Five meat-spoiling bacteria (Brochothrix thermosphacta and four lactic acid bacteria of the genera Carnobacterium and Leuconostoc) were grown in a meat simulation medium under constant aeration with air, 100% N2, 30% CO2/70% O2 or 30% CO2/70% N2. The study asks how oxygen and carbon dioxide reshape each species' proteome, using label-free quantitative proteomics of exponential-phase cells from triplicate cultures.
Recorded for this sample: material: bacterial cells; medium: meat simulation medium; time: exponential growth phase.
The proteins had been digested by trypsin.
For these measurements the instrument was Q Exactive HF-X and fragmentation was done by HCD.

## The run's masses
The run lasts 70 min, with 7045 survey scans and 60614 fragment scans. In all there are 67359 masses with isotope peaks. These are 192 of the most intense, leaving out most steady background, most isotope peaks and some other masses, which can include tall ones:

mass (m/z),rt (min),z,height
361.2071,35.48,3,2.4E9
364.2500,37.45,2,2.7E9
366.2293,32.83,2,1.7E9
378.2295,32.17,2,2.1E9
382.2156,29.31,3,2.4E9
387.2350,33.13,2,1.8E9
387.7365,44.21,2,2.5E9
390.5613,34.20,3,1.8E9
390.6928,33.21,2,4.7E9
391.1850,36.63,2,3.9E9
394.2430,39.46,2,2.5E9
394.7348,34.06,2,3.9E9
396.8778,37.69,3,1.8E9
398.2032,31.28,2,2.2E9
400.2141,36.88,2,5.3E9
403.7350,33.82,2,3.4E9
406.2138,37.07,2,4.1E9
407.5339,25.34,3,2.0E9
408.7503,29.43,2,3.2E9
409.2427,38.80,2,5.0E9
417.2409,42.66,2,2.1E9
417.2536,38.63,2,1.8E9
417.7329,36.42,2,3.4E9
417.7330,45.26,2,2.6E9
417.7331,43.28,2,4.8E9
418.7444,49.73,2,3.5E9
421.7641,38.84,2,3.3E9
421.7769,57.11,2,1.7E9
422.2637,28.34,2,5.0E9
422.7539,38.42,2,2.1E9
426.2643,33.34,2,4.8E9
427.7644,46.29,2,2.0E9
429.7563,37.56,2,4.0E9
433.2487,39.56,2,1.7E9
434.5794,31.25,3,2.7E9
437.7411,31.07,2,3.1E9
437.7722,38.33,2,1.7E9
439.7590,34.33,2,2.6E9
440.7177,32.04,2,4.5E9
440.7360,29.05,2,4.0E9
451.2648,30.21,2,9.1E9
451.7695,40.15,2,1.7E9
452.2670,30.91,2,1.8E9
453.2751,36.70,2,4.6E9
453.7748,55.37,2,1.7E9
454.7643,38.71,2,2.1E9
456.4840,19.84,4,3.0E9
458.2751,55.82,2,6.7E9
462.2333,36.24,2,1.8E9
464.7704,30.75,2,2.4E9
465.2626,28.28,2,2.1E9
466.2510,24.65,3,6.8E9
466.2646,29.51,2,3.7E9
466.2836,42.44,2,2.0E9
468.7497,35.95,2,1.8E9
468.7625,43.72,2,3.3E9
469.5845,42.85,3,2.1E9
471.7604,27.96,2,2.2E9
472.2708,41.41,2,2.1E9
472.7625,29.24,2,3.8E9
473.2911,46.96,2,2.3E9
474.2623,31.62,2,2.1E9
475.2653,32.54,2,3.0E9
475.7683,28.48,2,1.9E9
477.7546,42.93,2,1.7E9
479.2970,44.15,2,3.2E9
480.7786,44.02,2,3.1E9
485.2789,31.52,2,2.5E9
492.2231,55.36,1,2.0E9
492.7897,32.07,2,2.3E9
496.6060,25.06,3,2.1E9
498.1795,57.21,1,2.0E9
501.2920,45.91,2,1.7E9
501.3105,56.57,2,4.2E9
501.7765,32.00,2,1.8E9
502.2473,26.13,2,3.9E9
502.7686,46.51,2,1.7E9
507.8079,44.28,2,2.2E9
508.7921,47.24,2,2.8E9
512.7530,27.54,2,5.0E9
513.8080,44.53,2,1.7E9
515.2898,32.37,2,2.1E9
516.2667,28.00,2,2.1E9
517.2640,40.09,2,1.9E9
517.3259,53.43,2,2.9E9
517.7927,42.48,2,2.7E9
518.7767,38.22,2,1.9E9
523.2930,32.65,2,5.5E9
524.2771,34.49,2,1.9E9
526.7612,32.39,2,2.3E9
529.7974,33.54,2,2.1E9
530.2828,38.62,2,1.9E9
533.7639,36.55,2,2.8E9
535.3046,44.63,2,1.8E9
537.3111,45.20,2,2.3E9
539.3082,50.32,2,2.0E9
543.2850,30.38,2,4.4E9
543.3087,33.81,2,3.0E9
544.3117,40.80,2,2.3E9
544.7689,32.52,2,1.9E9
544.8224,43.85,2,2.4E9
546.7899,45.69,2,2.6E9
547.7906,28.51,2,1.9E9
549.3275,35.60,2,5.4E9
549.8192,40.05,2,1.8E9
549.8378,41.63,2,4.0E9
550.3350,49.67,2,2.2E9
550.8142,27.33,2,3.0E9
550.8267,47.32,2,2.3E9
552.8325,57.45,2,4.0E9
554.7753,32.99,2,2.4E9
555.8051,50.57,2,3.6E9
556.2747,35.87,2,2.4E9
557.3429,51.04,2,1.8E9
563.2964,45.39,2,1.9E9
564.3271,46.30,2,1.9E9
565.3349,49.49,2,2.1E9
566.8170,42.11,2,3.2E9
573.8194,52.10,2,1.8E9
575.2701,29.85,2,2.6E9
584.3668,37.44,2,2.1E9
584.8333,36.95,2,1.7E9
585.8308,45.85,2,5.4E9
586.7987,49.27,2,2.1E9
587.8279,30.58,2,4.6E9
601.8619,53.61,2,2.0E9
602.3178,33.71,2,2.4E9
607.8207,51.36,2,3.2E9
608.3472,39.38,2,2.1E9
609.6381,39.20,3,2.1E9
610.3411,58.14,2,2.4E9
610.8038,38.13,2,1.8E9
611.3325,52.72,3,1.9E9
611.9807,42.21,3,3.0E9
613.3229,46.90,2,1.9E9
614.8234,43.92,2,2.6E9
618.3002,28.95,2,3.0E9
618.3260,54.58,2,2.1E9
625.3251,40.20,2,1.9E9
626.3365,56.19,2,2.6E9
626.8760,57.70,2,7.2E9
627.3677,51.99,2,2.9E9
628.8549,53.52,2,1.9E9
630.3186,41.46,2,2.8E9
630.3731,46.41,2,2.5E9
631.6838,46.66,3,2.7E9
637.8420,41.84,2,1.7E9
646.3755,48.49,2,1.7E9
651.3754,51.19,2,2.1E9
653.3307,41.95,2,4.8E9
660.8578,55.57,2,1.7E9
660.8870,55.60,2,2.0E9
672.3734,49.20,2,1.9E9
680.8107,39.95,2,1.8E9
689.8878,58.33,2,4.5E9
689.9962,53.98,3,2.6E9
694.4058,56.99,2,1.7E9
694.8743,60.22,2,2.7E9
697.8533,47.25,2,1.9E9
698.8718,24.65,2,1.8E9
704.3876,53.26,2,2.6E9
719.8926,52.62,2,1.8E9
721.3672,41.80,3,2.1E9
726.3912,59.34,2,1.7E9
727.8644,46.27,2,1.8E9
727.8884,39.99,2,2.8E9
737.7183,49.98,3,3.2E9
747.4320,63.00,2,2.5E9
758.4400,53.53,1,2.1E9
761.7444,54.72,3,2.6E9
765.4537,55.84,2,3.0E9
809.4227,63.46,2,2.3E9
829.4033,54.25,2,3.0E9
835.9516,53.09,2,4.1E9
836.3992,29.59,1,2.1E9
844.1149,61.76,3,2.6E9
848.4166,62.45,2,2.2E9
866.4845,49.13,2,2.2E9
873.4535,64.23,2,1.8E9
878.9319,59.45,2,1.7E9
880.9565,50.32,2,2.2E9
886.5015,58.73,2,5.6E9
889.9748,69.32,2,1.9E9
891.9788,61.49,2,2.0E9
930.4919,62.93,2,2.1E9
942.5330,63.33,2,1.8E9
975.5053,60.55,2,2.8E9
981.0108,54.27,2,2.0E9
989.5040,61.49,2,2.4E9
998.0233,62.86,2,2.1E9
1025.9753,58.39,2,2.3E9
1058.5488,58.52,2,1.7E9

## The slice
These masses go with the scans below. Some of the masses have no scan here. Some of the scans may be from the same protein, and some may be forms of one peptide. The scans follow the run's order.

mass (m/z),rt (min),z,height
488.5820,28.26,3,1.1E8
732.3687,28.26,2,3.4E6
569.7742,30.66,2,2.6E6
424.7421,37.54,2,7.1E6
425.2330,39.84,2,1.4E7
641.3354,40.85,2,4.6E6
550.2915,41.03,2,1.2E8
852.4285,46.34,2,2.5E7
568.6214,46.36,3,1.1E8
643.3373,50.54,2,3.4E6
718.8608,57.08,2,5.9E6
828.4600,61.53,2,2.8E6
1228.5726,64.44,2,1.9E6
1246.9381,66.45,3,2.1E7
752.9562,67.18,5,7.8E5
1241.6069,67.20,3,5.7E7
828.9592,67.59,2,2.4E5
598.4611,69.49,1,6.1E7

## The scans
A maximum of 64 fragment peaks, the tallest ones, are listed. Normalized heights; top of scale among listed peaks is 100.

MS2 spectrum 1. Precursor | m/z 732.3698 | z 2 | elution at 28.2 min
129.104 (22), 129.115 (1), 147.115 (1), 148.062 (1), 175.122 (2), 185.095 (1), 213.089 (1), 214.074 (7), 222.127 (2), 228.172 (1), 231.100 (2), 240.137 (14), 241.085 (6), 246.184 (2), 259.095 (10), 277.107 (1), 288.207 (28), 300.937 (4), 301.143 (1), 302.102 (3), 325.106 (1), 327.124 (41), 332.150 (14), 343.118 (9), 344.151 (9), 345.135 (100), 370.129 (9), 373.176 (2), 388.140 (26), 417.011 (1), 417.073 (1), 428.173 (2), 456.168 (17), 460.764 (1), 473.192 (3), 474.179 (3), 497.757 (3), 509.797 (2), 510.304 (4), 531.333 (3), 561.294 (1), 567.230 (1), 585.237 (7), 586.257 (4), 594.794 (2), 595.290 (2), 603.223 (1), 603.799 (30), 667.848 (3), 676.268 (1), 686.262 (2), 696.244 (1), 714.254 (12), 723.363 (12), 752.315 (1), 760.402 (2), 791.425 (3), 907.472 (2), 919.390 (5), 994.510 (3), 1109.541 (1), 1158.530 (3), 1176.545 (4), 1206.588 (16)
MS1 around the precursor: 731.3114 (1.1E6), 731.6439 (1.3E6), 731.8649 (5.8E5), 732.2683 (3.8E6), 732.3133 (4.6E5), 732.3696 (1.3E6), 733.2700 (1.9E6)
Assignments:
* 175.12 = y1
* 288.21 = y2
* 531.33 = y4
* 760.40 = y6
* 907.47 = y7
* 994.51 = y8
* 497.76 = y8^2
* 1109.54 = y9
* 1206.59 = y10
* 603.80 = y10^2
* 667.85 = y11^2
* 1176.55 = b10
* 594.79 = y10-H2O^2
* 595.29 = y10-NH3^2
* 240.14 = b2-H2O
* 344.15 = b6-NH3^2
* 1158.53 = b10-H2O
* 723.36 = prec-H2O^2
* 676.27 = int(PDSFND)
* 129.12 = immonium R
Top candidate: EKPDSFNDKDIR (0.99)
Source protein: Glucose-6-phosphate 1-dehydrogenase (zwf, A0A9Q3SY31)

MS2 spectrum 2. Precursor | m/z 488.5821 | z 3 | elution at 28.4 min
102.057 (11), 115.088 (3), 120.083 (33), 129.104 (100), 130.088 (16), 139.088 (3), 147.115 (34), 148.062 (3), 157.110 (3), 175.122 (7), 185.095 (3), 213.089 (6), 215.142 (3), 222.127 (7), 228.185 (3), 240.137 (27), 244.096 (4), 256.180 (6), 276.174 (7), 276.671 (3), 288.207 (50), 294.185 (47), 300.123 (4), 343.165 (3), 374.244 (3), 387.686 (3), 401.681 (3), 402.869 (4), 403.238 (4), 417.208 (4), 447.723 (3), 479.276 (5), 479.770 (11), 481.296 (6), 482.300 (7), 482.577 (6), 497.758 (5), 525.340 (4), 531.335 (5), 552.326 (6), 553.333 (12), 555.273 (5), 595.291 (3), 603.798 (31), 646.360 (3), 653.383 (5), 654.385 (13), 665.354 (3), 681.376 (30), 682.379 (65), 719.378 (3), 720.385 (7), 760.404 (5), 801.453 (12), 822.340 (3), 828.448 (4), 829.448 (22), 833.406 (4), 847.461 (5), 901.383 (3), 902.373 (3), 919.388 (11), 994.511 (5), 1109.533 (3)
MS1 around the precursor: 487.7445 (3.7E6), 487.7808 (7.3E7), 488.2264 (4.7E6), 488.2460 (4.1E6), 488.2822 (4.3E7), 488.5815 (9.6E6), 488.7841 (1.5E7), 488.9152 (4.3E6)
Same neutral mass as scan 1, in a different charge state and at about the same time. Recurring here: scan 1's y1, y2, y4, y6, y8, y8^2, y9 and y10^2.
Assignments:
* 175.12 = y1
* 288.21 = y2
* 403.24 = y3
* 531.34 = y4
* 646.36 = y5
* 760.40 = y6
* 994.51 = y8
* 497.76 = y8^2
* 1109.53 = y9
* 555.27 = y9^2
* 603.80 = y10^2
* 402.87 = y10^3
* 157.11 = y1-H2O
* 595.29 = y10-NH3^2
* 240.14 = b2-H2O
* 102.06 = a1
* 482.58 = prec-H2O^3
* 300.12 = int(PDS)
* 120.08 = immonium F
Top candidate: EKPDSFNDKDIR (0.99)
Source protein: Glucose-6-phosphate 1-dehydrogenase (zwf, A0A9Q3SY31)

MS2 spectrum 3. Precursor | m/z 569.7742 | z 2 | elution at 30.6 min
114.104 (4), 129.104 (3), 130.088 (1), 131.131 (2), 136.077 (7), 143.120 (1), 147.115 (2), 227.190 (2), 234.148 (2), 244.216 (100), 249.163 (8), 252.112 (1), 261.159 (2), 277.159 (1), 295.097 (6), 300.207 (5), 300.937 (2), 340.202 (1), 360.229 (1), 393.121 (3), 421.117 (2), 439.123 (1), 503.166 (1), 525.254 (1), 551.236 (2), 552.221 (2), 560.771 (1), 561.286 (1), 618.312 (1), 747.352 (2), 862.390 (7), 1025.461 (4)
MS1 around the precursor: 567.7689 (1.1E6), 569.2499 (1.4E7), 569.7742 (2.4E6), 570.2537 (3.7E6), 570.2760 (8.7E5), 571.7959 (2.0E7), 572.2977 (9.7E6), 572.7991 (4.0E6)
Assignments:
* 147.12 = y1
* 261.16 = y2
* 360.23 = y3
* 618.31 = y5
* 862.39 = y7
* 1025.46 = y8
* 277.16 = b2
* 129.10 = y1-H2O
* 130.09 = y1-NH3
* 249.16 = a2
* 560.77 = prec-H2O^2
* 503.17 = int(DEEE)
* 136.08 = immonium Y
Top candidate: IYDEEEVNK (0.99)
Source protein: Glucose-6-phosphate 1-dehydrogenase (zwf, A0A9Q3SY31)

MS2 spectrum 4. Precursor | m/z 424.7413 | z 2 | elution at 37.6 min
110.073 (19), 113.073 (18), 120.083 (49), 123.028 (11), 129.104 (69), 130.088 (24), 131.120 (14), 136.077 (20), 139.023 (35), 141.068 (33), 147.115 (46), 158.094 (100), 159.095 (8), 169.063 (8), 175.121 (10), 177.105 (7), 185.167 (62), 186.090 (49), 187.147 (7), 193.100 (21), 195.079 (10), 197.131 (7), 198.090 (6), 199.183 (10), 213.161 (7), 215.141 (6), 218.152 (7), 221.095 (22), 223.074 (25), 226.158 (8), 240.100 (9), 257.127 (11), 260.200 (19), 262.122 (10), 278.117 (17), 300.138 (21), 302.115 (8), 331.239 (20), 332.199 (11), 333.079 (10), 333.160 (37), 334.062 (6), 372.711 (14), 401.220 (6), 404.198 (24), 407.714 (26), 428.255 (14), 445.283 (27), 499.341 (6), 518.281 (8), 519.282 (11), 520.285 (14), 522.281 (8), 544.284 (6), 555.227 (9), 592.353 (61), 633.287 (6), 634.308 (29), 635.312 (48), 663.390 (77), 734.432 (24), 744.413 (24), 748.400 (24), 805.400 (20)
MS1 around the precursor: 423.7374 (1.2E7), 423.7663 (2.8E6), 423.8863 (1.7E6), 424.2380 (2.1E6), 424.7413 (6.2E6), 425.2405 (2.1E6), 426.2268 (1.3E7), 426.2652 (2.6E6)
Assignments:
* 147.12 = y1
* 260.20 = y2
* 331.24 = y3
* 445.28 = y4
* 592.35 = y5
* 663.39 = y6
* 332.20 = y6^2
* 734.43 = y7
* 186.09 = b2
* 257.13 = b3
* 404.20 = b4
* 129.10 = y1-H2O
* 130.09 = y1-NH3
* 428.26 = y4-NH3
* 169.06 = b2-NH3
* 240.10 = b3-NH3
* 158.09 = a2
* 262.12 = int(FN)
* 333.16 = int(AFN)
* 120.08 = immonium F
Top candidate: NAAFNALK (0.99)
Source protein: Glucose-6-phosphate 1-dehydrogenase (zwf, A0A9Q3SY31)

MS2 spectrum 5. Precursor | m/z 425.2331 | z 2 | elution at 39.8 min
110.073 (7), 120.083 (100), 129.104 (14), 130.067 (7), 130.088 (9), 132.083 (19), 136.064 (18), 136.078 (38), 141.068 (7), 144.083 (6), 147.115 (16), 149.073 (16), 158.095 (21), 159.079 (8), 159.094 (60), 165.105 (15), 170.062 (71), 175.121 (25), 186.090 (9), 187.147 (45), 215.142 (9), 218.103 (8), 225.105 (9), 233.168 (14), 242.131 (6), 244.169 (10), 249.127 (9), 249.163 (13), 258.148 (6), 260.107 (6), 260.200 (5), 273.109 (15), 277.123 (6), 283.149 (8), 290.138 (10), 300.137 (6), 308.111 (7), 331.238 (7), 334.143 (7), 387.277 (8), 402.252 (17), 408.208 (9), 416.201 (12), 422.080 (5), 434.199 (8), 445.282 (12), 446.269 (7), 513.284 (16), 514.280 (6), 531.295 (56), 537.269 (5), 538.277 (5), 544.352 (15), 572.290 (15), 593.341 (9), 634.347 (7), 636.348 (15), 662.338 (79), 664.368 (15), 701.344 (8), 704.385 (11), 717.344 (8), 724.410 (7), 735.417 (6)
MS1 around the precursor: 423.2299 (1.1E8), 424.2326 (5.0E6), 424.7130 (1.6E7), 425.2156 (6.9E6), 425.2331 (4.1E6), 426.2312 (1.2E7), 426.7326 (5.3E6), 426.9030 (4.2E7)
Compared with scan 4, this peptide measures about 0.98 Da heavier. Shared peaks include scan 4's b2, y1, y2 and y3. Shifted by that mass: scan 4's y4 to 446.27, y5 to 593.34, y6 to 664.37, y7 to 735.42.
Assignments:
* 147.12 = y1
* 260.20 = y2
* 331.24 = y3
* 446.27 = y4
* 593.34 = y5
* 664.37 = y6
* 735.42 = y7
* 186.09 = b2
* 129.10 = y1-H2O
* 130.09 = y1-NH3
* 158.10 = a2
* 120.08 = immonium F
Top candidate: NAAFN[Deamidated]ALK (0.95)
Source protein: Glucose-6-phosphate 1-dehydrogenase (zwf, A0A9Q3SY31)

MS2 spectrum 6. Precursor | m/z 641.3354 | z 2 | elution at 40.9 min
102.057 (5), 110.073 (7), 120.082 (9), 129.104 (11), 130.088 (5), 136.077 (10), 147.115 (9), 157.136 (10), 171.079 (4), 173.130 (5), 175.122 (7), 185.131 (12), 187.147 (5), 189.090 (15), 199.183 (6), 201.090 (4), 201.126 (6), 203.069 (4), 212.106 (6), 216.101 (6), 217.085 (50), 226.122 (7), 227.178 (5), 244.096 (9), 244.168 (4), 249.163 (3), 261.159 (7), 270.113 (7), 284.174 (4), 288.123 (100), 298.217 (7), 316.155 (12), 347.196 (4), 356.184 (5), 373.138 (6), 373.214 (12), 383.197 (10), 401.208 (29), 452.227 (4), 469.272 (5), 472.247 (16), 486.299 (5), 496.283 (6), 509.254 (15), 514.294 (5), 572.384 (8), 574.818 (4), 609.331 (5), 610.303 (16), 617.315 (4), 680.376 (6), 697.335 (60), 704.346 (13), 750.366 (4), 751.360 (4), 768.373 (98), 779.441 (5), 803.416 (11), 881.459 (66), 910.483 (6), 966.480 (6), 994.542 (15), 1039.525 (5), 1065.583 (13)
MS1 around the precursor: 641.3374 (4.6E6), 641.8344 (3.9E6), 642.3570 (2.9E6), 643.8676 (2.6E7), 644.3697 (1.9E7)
Assignments:
* 175.12 = y1
* 452.23 = y3
* 509.25 = y4
* 610.30 = y5
* 697.34 = y6
* 768.37 = y7
* 881.46 = y8
* 994.54 = y9
* 1065.58 = y10
* 217.09 = b2
* 288.12 = b3
* 401.21 = b4
* 514.29 = b5
* 750.37 = y7-H2O
* 270.11 = b3-H2O
* 383.20 = b4-H2O
* 496.28 = b5-H2O
* 189.09 = a2
* 373.21 = a4
* 486.30 = a5
* 157.14 = int(AL-CO)
* 185.13 = int(AL)
* 199.18 = int(LL-CO)
* 201.09 = int(EA)
* 227.18 = int(LL)
* 298.22 = int(ALL)
* 102.06 = immonium E
* 136.08 = immonium Y
Top candidate: SEALLASTGYNR (0.99)
Source protein: Glucose-6-phosphate 1-dehydrogenase (zwf, A0A9Q3SY31)
Probably mixed in: SDLYVSDAFHK, charge 2, m/z 641.32; its peaks: y1 147.12, b2 203.07, y2 284.17, b3 316.16, y5 617.32, y6 704.35, y7 803.42, y8 966.48

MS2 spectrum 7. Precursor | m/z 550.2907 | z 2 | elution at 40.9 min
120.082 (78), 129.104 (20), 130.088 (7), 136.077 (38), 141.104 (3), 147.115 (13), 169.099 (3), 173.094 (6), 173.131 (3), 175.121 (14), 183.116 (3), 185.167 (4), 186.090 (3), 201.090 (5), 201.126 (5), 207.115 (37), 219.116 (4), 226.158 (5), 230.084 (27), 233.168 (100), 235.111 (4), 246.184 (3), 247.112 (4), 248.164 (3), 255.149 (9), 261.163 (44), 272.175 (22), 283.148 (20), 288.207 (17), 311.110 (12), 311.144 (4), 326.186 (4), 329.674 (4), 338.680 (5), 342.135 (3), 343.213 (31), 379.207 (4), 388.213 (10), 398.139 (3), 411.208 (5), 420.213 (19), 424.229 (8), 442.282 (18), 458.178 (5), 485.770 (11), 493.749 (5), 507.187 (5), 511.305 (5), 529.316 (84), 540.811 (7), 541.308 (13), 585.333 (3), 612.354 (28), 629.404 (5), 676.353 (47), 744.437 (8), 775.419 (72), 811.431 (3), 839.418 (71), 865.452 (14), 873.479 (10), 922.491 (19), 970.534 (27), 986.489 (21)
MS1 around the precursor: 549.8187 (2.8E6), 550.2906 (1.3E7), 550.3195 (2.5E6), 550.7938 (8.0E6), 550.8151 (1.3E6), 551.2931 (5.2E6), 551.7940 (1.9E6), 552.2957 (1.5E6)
Assignments:
* 175.12 = y1
* 272.18 = y2
* 343.21 = y3
* 442.28 = y4
* 529.32 = y5
* 676.35 = y6
* 338.68 = y6^2
* 839.42 = y7
* 420.21 = y7^2
* 986.49 = y8
* 493.75 = y8^2
* 261.16 = b2
* 424.23 = b3
* 255.15 = y2-NH3
* 326.19 = y3-NH3
* 511.31 = y5-H2O
* 612.35 = y6-CH4SO
* 329.67 = y6-H2O^2
* 775.42 = y7-CH4SO
* 388.21 = y7-CH4SO^2
* 411.21 = y7-H2O^2
* 922.49 = y8-CH4SO
* 233.17 = a2
* 141.10 = int(AP-CO)
* 169.10 = int(AP)
* 283.15 = int(FY-CO)
* 311.11 = int(YM[Oxidation])
* 311.14 = int(FY)
* 458.18 = int(FYM[Oxidation])
* 120.08 = immonium F
* 136.08 = immonium Y
Top candidate: IFYM[Oxidation]SVAPR (0.99)
Source protein: Glucose-6-phosphate 1-dehydrogenase (zwf, A0A9Q3SY31)
Probably mixed in: KPEDVLEIR, charge 2, m/z 549.82; its peaks: b2 226.16, y2 288.21, y5 629.40, y6 744.44, b7 811.43, y7 873.48, y8 970.53

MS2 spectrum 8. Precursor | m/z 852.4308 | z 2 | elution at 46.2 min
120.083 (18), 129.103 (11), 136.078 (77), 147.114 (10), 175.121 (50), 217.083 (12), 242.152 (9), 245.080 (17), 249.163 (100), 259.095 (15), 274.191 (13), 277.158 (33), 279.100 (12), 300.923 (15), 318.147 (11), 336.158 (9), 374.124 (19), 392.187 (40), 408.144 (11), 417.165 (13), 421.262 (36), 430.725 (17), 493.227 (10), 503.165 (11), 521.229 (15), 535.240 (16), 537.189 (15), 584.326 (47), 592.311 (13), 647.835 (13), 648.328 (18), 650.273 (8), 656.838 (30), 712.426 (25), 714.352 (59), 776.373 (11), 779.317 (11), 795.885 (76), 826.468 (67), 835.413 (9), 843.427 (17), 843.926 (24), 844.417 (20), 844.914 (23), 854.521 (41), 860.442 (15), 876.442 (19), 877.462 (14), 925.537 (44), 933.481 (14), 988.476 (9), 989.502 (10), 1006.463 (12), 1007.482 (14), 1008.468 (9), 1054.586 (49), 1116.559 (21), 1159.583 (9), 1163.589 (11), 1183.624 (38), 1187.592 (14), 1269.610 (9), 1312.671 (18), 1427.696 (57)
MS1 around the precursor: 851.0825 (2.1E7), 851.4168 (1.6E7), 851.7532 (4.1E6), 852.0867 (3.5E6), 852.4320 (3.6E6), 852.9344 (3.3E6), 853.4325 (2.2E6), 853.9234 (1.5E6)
Against scan 3, this peptide measures about 565.31 Da heavier. The peaks in common include that scan's b2. Shifted by that mass: that scan's y1 to 712.43 (y5 here), y2 to 826.47 (y6 here), y3 to 925.54 (y7 here), y5 to 1183.62 (y9 here), y7 to 1427.70 (y11 here).
Assignments:
* 175.12 = y1
* 274.19 = y2
* 421.26 = y3
* 584.33 = y4
* 712.43 = y5
* 826.47 = y6
* 925.54 = y7
* 1054.59 = y8
* 1183.62 = y9
* 592.31 = y9^2
* 1312.67 = y10
* 656.84 = y10^2
* 1427.70 = y11
* 714.35 = y11^2
* 795.89 = y12^2
* 277.16 = b2
* 392.19 = b3
* 521.23 = b4
* 650.27 = b5
* 779.32 = b6
* 647.84 = y10-H2O^2
* 648.33 = y10-NH3^2
* 249.16 = a2
* 843.43 = prec-H2O^2
* 217.08 = int(DE-CO)
* 245.08 = int(DE)
* 259.10 = int(EE)
* 279.10 = int(YD)
* 374.12 = int(DEE)
* 408.14 = int(YDE)
* 503.17 = int(DEEE)
* 537.19 = int(YDEE)
* 120.08 = immonium F
* 136.08 = immonium Y
* 843.93 = prec-H2O^2 M+1
Top candidate: IYDEEEVNKYFVR (0.99)
Source protein: Glucose-6-phosphate 1-dehydrogenase (zwf, A0A9Q3SY31)

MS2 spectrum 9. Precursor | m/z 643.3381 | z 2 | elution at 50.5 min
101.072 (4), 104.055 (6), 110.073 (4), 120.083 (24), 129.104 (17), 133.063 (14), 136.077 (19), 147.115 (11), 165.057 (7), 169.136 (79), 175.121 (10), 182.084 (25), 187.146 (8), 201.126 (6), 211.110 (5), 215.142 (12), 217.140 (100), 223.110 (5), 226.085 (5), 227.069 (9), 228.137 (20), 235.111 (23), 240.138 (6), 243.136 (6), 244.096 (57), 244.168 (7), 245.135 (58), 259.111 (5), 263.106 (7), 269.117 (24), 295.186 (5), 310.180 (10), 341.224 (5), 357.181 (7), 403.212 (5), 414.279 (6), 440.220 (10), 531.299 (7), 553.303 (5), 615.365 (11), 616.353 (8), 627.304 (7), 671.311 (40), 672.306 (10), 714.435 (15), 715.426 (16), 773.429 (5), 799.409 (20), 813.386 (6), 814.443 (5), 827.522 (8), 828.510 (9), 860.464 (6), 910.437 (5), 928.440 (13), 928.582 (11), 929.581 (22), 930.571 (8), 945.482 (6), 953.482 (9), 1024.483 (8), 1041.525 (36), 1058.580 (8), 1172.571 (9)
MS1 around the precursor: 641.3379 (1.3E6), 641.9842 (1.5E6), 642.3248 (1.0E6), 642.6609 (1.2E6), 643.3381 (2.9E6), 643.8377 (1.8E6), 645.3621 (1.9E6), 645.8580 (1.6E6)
Assignments:
* 182.08 = y1
* 269.12 = y2
* 671.31 = y6
* 799.41 = y7
* 1172.57 = y10
* 245.14 = b2
* 615.37 = b5
* 910.44 = y8-H2O
* 217.14 = a2
* 215.14 = int(IE-CO)
* 243.14 = int(IE)
* 104.06 = immonium M
* 120.08 = immonium F
* 136.08 = immonium Y
Top candidate: LMIEKPFGTSY (0.99)
Source protein: Glucose-6-phosphate 1-dehydrogenase (zwf, A0A9Q3SY31)

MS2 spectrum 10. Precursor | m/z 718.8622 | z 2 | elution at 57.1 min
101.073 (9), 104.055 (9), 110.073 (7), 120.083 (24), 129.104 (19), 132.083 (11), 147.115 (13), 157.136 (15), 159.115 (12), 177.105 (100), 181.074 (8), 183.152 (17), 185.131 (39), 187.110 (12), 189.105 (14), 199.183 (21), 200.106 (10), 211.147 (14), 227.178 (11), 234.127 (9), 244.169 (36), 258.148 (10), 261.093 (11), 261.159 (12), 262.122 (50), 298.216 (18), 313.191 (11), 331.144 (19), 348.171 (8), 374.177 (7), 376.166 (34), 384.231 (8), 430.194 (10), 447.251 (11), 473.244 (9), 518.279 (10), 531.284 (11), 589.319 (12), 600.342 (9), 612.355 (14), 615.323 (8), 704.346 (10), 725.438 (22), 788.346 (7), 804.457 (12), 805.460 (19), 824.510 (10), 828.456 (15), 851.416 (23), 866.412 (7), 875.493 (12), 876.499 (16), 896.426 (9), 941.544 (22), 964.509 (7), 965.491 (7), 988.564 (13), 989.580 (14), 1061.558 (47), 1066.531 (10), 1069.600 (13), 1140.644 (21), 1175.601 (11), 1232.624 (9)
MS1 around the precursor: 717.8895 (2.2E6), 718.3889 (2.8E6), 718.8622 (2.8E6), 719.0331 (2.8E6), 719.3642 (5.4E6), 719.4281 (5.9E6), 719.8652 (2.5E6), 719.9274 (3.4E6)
Assignments:
* 147.12 = y1
* 261.16 = y2
* 518.28 = y4
* 589.32 = y5
* 704.35 = y6
* 851.42 = y7
* 964.51 = y8
* 1061.56 = y9
* 531.28 = y9^2
* 1175.60 = y10
* 1232.62 = y11
* 262.12 = b2
* 376.17 = b3
* 129.10 = y1-H2O
* 177.11 = a1
* 234.13 = a2
* 348.17 = a3
* 473.24 = int(PIFD)
* 615.32 = int(PIFDAA)
* 120.08 = immonium F
Top candidate: [Carbamidomethyl]-FGNPIFDAAWNK (0.85)
Source protein: Glucose-6-phosphate 1-dehydrogenase (zwf, A0A9Q3SY31)

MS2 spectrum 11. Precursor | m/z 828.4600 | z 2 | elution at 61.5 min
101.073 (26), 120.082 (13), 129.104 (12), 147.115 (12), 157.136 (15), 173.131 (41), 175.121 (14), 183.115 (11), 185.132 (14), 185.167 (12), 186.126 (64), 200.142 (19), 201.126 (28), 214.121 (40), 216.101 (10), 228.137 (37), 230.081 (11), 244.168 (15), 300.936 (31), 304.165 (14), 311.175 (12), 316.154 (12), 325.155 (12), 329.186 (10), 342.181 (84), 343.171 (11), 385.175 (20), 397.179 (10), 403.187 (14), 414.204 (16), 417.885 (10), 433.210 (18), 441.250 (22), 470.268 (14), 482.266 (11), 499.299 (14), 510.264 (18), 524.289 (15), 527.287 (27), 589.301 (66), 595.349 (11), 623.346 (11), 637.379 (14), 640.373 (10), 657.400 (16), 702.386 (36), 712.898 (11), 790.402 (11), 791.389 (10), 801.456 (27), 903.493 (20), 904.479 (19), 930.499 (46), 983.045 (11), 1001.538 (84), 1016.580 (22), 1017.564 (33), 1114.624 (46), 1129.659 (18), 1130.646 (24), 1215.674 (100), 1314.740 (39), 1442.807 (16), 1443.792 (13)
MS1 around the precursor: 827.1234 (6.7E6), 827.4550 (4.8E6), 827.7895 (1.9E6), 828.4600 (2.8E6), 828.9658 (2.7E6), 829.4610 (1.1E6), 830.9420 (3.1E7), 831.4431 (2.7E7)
Assignments:
* 175.12 = y1
* 304.17 = y2
* 433.21 = y3
* 589.30 = y5
* 702.39 = y6
* 801.46 = y7
* 930.50 = y8
* 1001.54 = y9
* 1114.62 = y10
* 1215.67 = y11
* 1314.74 = y12
* 1442.81 = y13
* 214.12 = b2
* 342.18 = b3
* 441.25 = b4
* 712.90 = y13-H2O^2
* 325.16 = b3-NH3
* 524.29 = b5-H2O
* 637.38 = b6-H2O
* 186.13 = a2
* 157.14 = int(LA-CO)
* 173.13 = int(VT-CO)
* 183.12 = int(VT-H2O)
* 185.13 = int(LA)
* 200.14 = int(VQ-CO)
* 201.13 = int(VT)
* 228.14 = int(VQ)
* 311.18 = int(QVT-H2O)
* 329.19 = int(QVT)
* 101.07 = immonium Q
Top candidate: NVQVTLAEVLGVEER (0.99)
Source protein: Glucose-6-phosphate 1-dehydrogenase (zwf, A0A9Q3SY31)

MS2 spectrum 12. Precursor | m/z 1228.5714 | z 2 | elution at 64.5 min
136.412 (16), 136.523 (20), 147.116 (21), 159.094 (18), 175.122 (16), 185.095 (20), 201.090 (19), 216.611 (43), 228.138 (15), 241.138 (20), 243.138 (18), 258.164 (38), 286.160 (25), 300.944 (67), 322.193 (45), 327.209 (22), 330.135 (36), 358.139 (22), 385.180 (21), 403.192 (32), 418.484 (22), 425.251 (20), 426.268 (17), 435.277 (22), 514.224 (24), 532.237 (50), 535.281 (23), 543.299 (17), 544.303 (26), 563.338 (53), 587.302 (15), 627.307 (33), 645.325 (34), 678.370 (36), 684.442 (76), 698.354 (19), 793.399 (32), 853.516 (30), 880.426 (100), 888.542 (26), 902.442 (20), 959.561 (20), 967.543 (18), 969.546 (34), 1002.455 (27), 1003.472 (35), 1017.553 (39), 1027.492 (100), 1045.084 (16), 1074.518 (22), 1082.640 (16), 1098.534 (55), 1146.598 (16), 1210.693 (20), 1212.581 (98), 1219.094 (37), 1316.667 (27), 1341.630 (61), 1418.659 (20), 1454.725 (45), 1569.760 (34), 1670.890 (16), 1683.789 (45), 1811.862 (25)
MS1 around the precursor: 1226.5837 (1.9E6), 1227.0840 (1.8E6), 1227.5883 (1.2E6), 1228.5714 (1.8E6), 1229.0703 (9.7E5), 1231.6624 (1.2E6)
Assignments:
* 175.12 = y1
* 322.19 = y2
* 435.28 = y3
* 563.34 = y4
* 678.37 = y5
* 793.40 = y6
* 880.43 = y7
* 1027.49 = y8
* 1098.53 = y9
* 1212.58 = y10
* 1341.63 = y11
* 1454.73 = y12
* 1569.76 = y13
* 1683.79 = y14
* 1811.86 = y15
* 403.19 = b4
* 532.24 = b5
* 645.33 = b6
* 1002.46 = b9
* 185.10 = b2-H2O
* 385.18 = b4-H2O
* 514.22 = b5-H2O
* 627.31 = b6-H2O
* 330.14 = int(AEE)
* 358.14 = int(QND)
Top candidate: TTAEELQNDLENAFSDDQLFR (0.90)
Source protein: Glucose-6-phosphate 1-dehydrogenase (zwf, A0A9Q3SY31)

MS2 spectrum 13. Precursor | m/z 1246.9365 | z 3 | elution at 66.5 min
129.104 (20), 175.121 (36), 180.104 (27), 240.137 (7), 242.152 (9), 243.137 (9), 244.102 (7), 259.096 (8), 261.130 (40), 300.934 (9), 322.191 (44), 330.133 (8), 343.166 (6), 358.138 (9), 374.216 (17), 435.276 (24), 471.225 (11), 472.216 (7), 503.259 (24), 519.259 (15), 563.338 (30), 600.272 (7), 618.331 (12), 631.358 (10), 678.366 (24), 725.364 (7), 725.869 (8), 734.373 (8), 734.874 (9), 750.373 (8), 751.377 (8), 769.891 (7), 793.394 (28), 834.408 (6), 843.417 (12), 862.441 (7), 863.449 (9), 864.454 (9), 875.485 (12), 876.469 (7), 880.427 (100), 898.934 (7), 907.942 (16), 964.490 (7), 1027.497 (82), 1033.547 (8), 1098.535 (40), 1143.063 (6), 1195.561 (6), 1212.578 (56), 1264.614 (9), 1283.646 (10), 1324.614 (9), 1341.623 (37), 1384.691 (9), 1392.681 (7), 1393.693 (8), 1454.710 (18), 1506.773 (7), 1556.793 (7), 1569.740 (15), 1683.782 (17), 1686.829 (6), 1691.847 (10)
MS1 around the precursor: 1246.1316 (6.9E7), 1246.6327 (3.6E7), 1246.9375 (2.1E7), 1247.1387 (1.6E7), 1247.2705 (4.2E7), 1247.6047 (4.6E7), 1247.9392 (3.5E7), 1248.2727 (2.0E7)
Against scan 12, this peptide measures about 1282.66 Da heavier. The peaks in common include scan 12's y7, y8, y9, y10, y11, y12, y13 and y14.
Assignments:
* 175.12 = y1
* 322.19 = y2
* 435.28 = y3
* 563.34 = y4
* 678.37 = y5
* 793.39 = y6
* 880.43 = y7
* 1027.50 = y8
* 1098.54 = y9
* 1212.58 = y10
* 1341.62 = y11
* 1454.71 = y12
* 1569.74 = y13
* 1683.78 = y14
* 261.13 = b2
* 374.22 = b3
* 503.26 = b4
* 631.36 = b5
* 875.49 = b7
* 1033.55 = b9
* 1283.65 = b11
* 1384.69 = b12
* 1556.79 = b14
* 843.42 = b15^2
* 907.94 = b16^2
* 964.49 = b17^2
* 1195.56 = y10-NH3
* 734.37 = b13-H2O^2
* 769.89 = b14-H2O^2
* 834.41 = b15-H2O^2
* 898.93 = b16-H2O^2
* 242.15 = int(LQ)
* 243.14 = int(IE)
* 259.10 = int(EE)
* 330.13 = int(AEE)
* 343.17 = int(NDL)
* 358.14 = int(QND)
* 471.23 = int(LQND)
* 734.87 = b13-H2O^2 M+1
Top candidate: LM[Oxidation]IEKPFGTSYTTAEELQNDLENAFSDDQLFR (0.99)
Source protein: Glucose-6-phosphate 1-dehydrogenase (zwf, A0A9Q3SY31)

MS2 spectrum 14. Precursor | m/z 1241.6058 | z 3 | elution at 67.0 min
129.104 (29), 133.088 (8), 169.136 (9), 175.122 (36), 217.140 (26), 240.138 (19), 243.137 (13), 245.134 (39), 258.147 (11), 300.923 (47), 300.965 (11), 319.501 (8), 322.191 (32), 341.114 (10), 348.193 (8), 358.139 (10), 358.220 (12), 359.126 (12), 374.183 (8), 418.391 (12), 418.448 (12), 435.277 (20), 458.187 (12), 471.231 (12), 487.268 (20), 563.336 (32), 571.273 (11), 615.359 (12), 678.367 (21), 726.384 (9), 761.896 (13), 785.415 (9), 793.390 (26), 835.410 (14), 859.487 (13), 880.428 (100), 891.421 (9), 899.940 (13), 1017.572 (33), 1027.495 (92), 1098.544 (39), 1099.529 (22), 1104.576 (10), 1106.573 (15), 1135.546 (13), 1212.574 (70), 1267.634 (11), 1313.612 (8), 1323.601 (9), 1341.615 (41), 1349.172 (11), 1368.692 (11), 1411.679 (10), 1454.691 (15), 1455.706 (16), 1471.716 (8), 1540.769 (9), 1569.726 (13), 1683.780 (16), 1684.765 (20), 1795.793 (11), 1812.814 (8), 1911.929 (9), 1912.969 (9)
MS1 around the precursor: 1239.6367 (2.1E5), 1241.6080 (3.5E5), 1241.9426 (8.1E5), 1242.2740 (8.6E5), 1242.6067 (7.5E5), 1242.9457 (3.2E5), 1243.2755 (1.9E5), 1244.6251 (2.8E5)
Against scan 13, the neutral mass is about 15.99 Da lighter. Shared peaks include scan 13's y7, y8, y9, y10, y11, y12, y13 and y14. Moved by the same mass: scan 13's b2 to 245.13, b3 to 358.22, b4 to 487.27, b5 to 615.36, b7 to 859.49.
Assignments:
* 175.12 = y1
* 322.19 = y2
* 435.28 = y3
* 563.34 = y4
* 678.37 = y5
* 793.39 = y6
* 880.43 = y7
* 1027.50 = y8
* 1098.54 = y9
* 1212.57 = y10
* 1341.62 = y11
* 1454.69 = y12
* 1569.73 = y13
* 1683.78 = y14
* 245.13 = b2
* 358.22 = b3
* 487.27 = b4
* 615.36 = b5
* 859.49 = b7
* 1017.57 = b9
* 1104.58 = b10
* 1267.63 = b11
* 1368.69 = b12
* 1540.77 = b14
* 835.41 = b15^2
* 899.94 = b16^2
* 1911.93 = b17
* 1323.60 = y11-H2O
* 348.19 = b6-NH3^2
* 726.38 = b13-H2O^2
* 761.90 = b14-H2O^2
* 891.42 = b16-NH3^2
* 217.14 = a2
* 240.14 = int(EK-H2O)
* 243.14 = int(IE)
* 258.15 = int(EK)
* 358.14 = int(QND)
* 359.13 = int(DDQ)
* 1455.71 = y12 M+1
Top candidate: LMIEKPFGTSYTTAEELQNDLENAFSDDQLFR (0.99)
Source protein: Glucose-6-phosphate 1-dehydrogenase (zwf, A0A9Q3SY31)

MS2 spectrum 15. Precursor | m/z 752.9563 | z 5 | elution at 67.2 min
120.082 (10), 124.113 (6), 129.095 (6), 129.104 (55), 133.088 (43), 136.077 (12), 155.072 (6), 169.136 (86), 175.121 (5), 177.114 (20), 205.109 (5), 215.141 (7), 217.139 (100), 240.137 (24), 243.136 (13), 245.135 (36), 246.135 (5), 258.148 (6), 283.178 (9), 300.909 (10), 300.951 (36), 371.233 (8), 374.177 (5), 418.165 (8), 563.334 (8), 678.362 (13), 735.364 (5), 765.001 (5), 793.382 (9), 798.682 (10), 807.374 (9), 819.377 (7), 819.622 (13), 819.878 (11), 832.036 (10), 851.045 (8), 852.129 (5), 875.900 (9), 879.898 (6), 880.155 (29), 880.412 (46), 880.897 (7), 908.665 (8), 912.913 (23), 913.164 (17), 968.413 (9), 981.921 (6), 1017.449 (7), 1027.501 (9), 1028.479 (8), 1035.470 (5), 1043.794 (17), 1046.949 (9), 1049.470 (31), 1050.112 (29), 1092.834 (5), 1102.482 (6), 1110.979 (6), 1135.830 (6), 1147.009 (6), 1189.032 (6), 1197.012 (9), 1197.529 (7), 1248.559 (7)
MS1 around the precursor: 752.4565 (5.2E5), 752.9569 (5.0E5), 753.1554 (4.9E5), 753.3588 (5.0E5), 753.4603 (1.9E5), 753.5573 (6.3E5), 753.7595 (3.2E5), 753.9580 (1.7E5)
Assignments:
* 175.12 = y1
* 563.33 = y4
* 678.36 = y5
* 793.38 = y6
* 880.41 = y7
* 1027.50 = y8
* 981.92 = y16^2
* 1110.98 = y18^2
* 1197.01 = y20^2
* 245.14 = b2
* 735.36 = b13^2
* 1102.48 = y18-NH3^2
* 217.14 = a2
* 371.23 = int(IEK)
* 374.18 = int(MIE)
* 120.08 = immonium F
* 136.08 = immonium Y
Top candidate: LMIEKPFGTSYTTAEELQNDLENAFSDDQLFR + a calcium ion in place of two protons (+37.947 Da) (site open) (0.40)
Source protein: Glucose-6-phosphate 1-dehydrogenase (zwf, A0A9Q3SY31), if the peptide is right

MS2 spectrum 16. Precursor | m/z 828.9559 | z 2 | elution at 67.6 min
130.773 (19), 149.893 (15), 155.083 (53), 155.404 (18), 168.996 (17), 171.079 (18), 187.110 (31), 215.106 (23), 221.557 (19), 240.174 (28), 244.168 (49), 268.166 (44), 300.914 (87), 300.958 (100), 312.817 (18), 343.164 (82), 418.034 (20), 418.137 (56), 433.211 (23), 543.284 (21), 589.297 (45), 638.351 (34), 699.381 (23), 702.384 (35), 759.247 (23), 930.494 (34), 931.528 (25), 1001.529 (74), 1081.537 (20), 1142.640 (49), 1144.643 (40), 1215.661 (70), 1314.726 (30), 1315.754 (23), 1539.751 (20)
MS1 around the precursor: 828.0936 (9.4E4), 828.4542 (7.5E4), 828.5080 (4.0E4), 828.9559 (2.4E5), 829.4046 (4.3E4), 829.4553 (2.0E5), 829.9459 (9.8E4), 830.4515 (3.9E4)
Against scan 11, this peptide measures about 0.99 Da heavier. The peaks in common include that scan's y3, y5, y6, y8, y9, y11 and y12. Shifted by that mass: scan 11's b2 to 215.11, b3 to 343.16.
Assignments:
* 433.21 = y3
* 589.30 = y5
* 702.38 = y6
* 930.49 = y8
* 1001.53 = y9
* 1215.66 = y11
* 1314.73 = y12
* 215.11 = b2
* 343.16 = b3
* 543.28 = b5
* 638.35 = b6-H2O
* 187.11 = a2
Top candidate: N[Deamidated]VQVTLAEVLGVEER (0.98)
Source protein: Glucose-6-phosphate 1-dehydrogenase (zwf, A0A9Q3SY31)

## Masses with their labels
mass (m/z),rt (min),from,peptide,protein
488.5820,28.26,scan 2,EKPDSFNDKDIR,zwf
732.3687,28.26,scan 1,EKPDSFNDKDIR,zwf
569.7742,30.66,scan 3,IYDEEEVNK,zwf
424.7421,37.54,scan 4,NAAFNALK,zwf
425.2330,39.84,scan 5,NAAFN[Deamidated]ALK,zwf
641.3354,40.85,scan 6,SEALLASTGYNR,zwf
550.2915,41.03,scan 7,IFYM[Oxidation]SVAPR,zwf
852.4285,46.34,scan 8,IYDEEEVNKYFVR,zwf
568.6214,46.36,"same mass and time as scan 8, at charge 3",IYDEEEVNKYFVR,zwf
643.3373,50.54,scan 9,LMIEKPFGTSY,zwf
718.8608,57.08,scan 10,[Carbamidomethyl]-FGNPIFDAAWNK,zwf
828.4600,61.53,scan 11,NVQVTLAEVLGVEER,zwf
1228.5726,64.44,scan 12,TTAEELQNDLENAFSDDQLFR,zwf
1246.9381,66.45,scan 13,LM[Oxidation]IEKPFGTSYTTAEELQNDLENAFSDDQLFR,zwf
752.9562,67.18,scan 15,LMIEKPFGTSYTTAEELQNDLENAFSDDQLFR with a calcium ion in place of two protons (+37.947 Da) (unlocalised) (only a guess),"zwf, if the peptide is right"
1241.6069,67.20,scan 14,LMIEKPFGTSYTTAEELQNDLENAFSDDQLFR,zwf
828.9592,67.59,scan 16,N[Deamidated]VQVTLAEVLGVEER,zwf
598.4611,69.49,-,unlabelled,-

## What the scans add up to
- Scans 1, 2, 3, 4, 5, 6, 7, 8, 9, 10, 11, 12, 13, 14 and 16: 11 peptides of Glucose-6-phosphate 1-dehydrogenase (zwf, A0A9Q3SY31). These scans cover residues 114-122, 133-176, 194-205, 210-224, 252-263 and 267-287 of its 486 residues. Scan 15 may belong here too.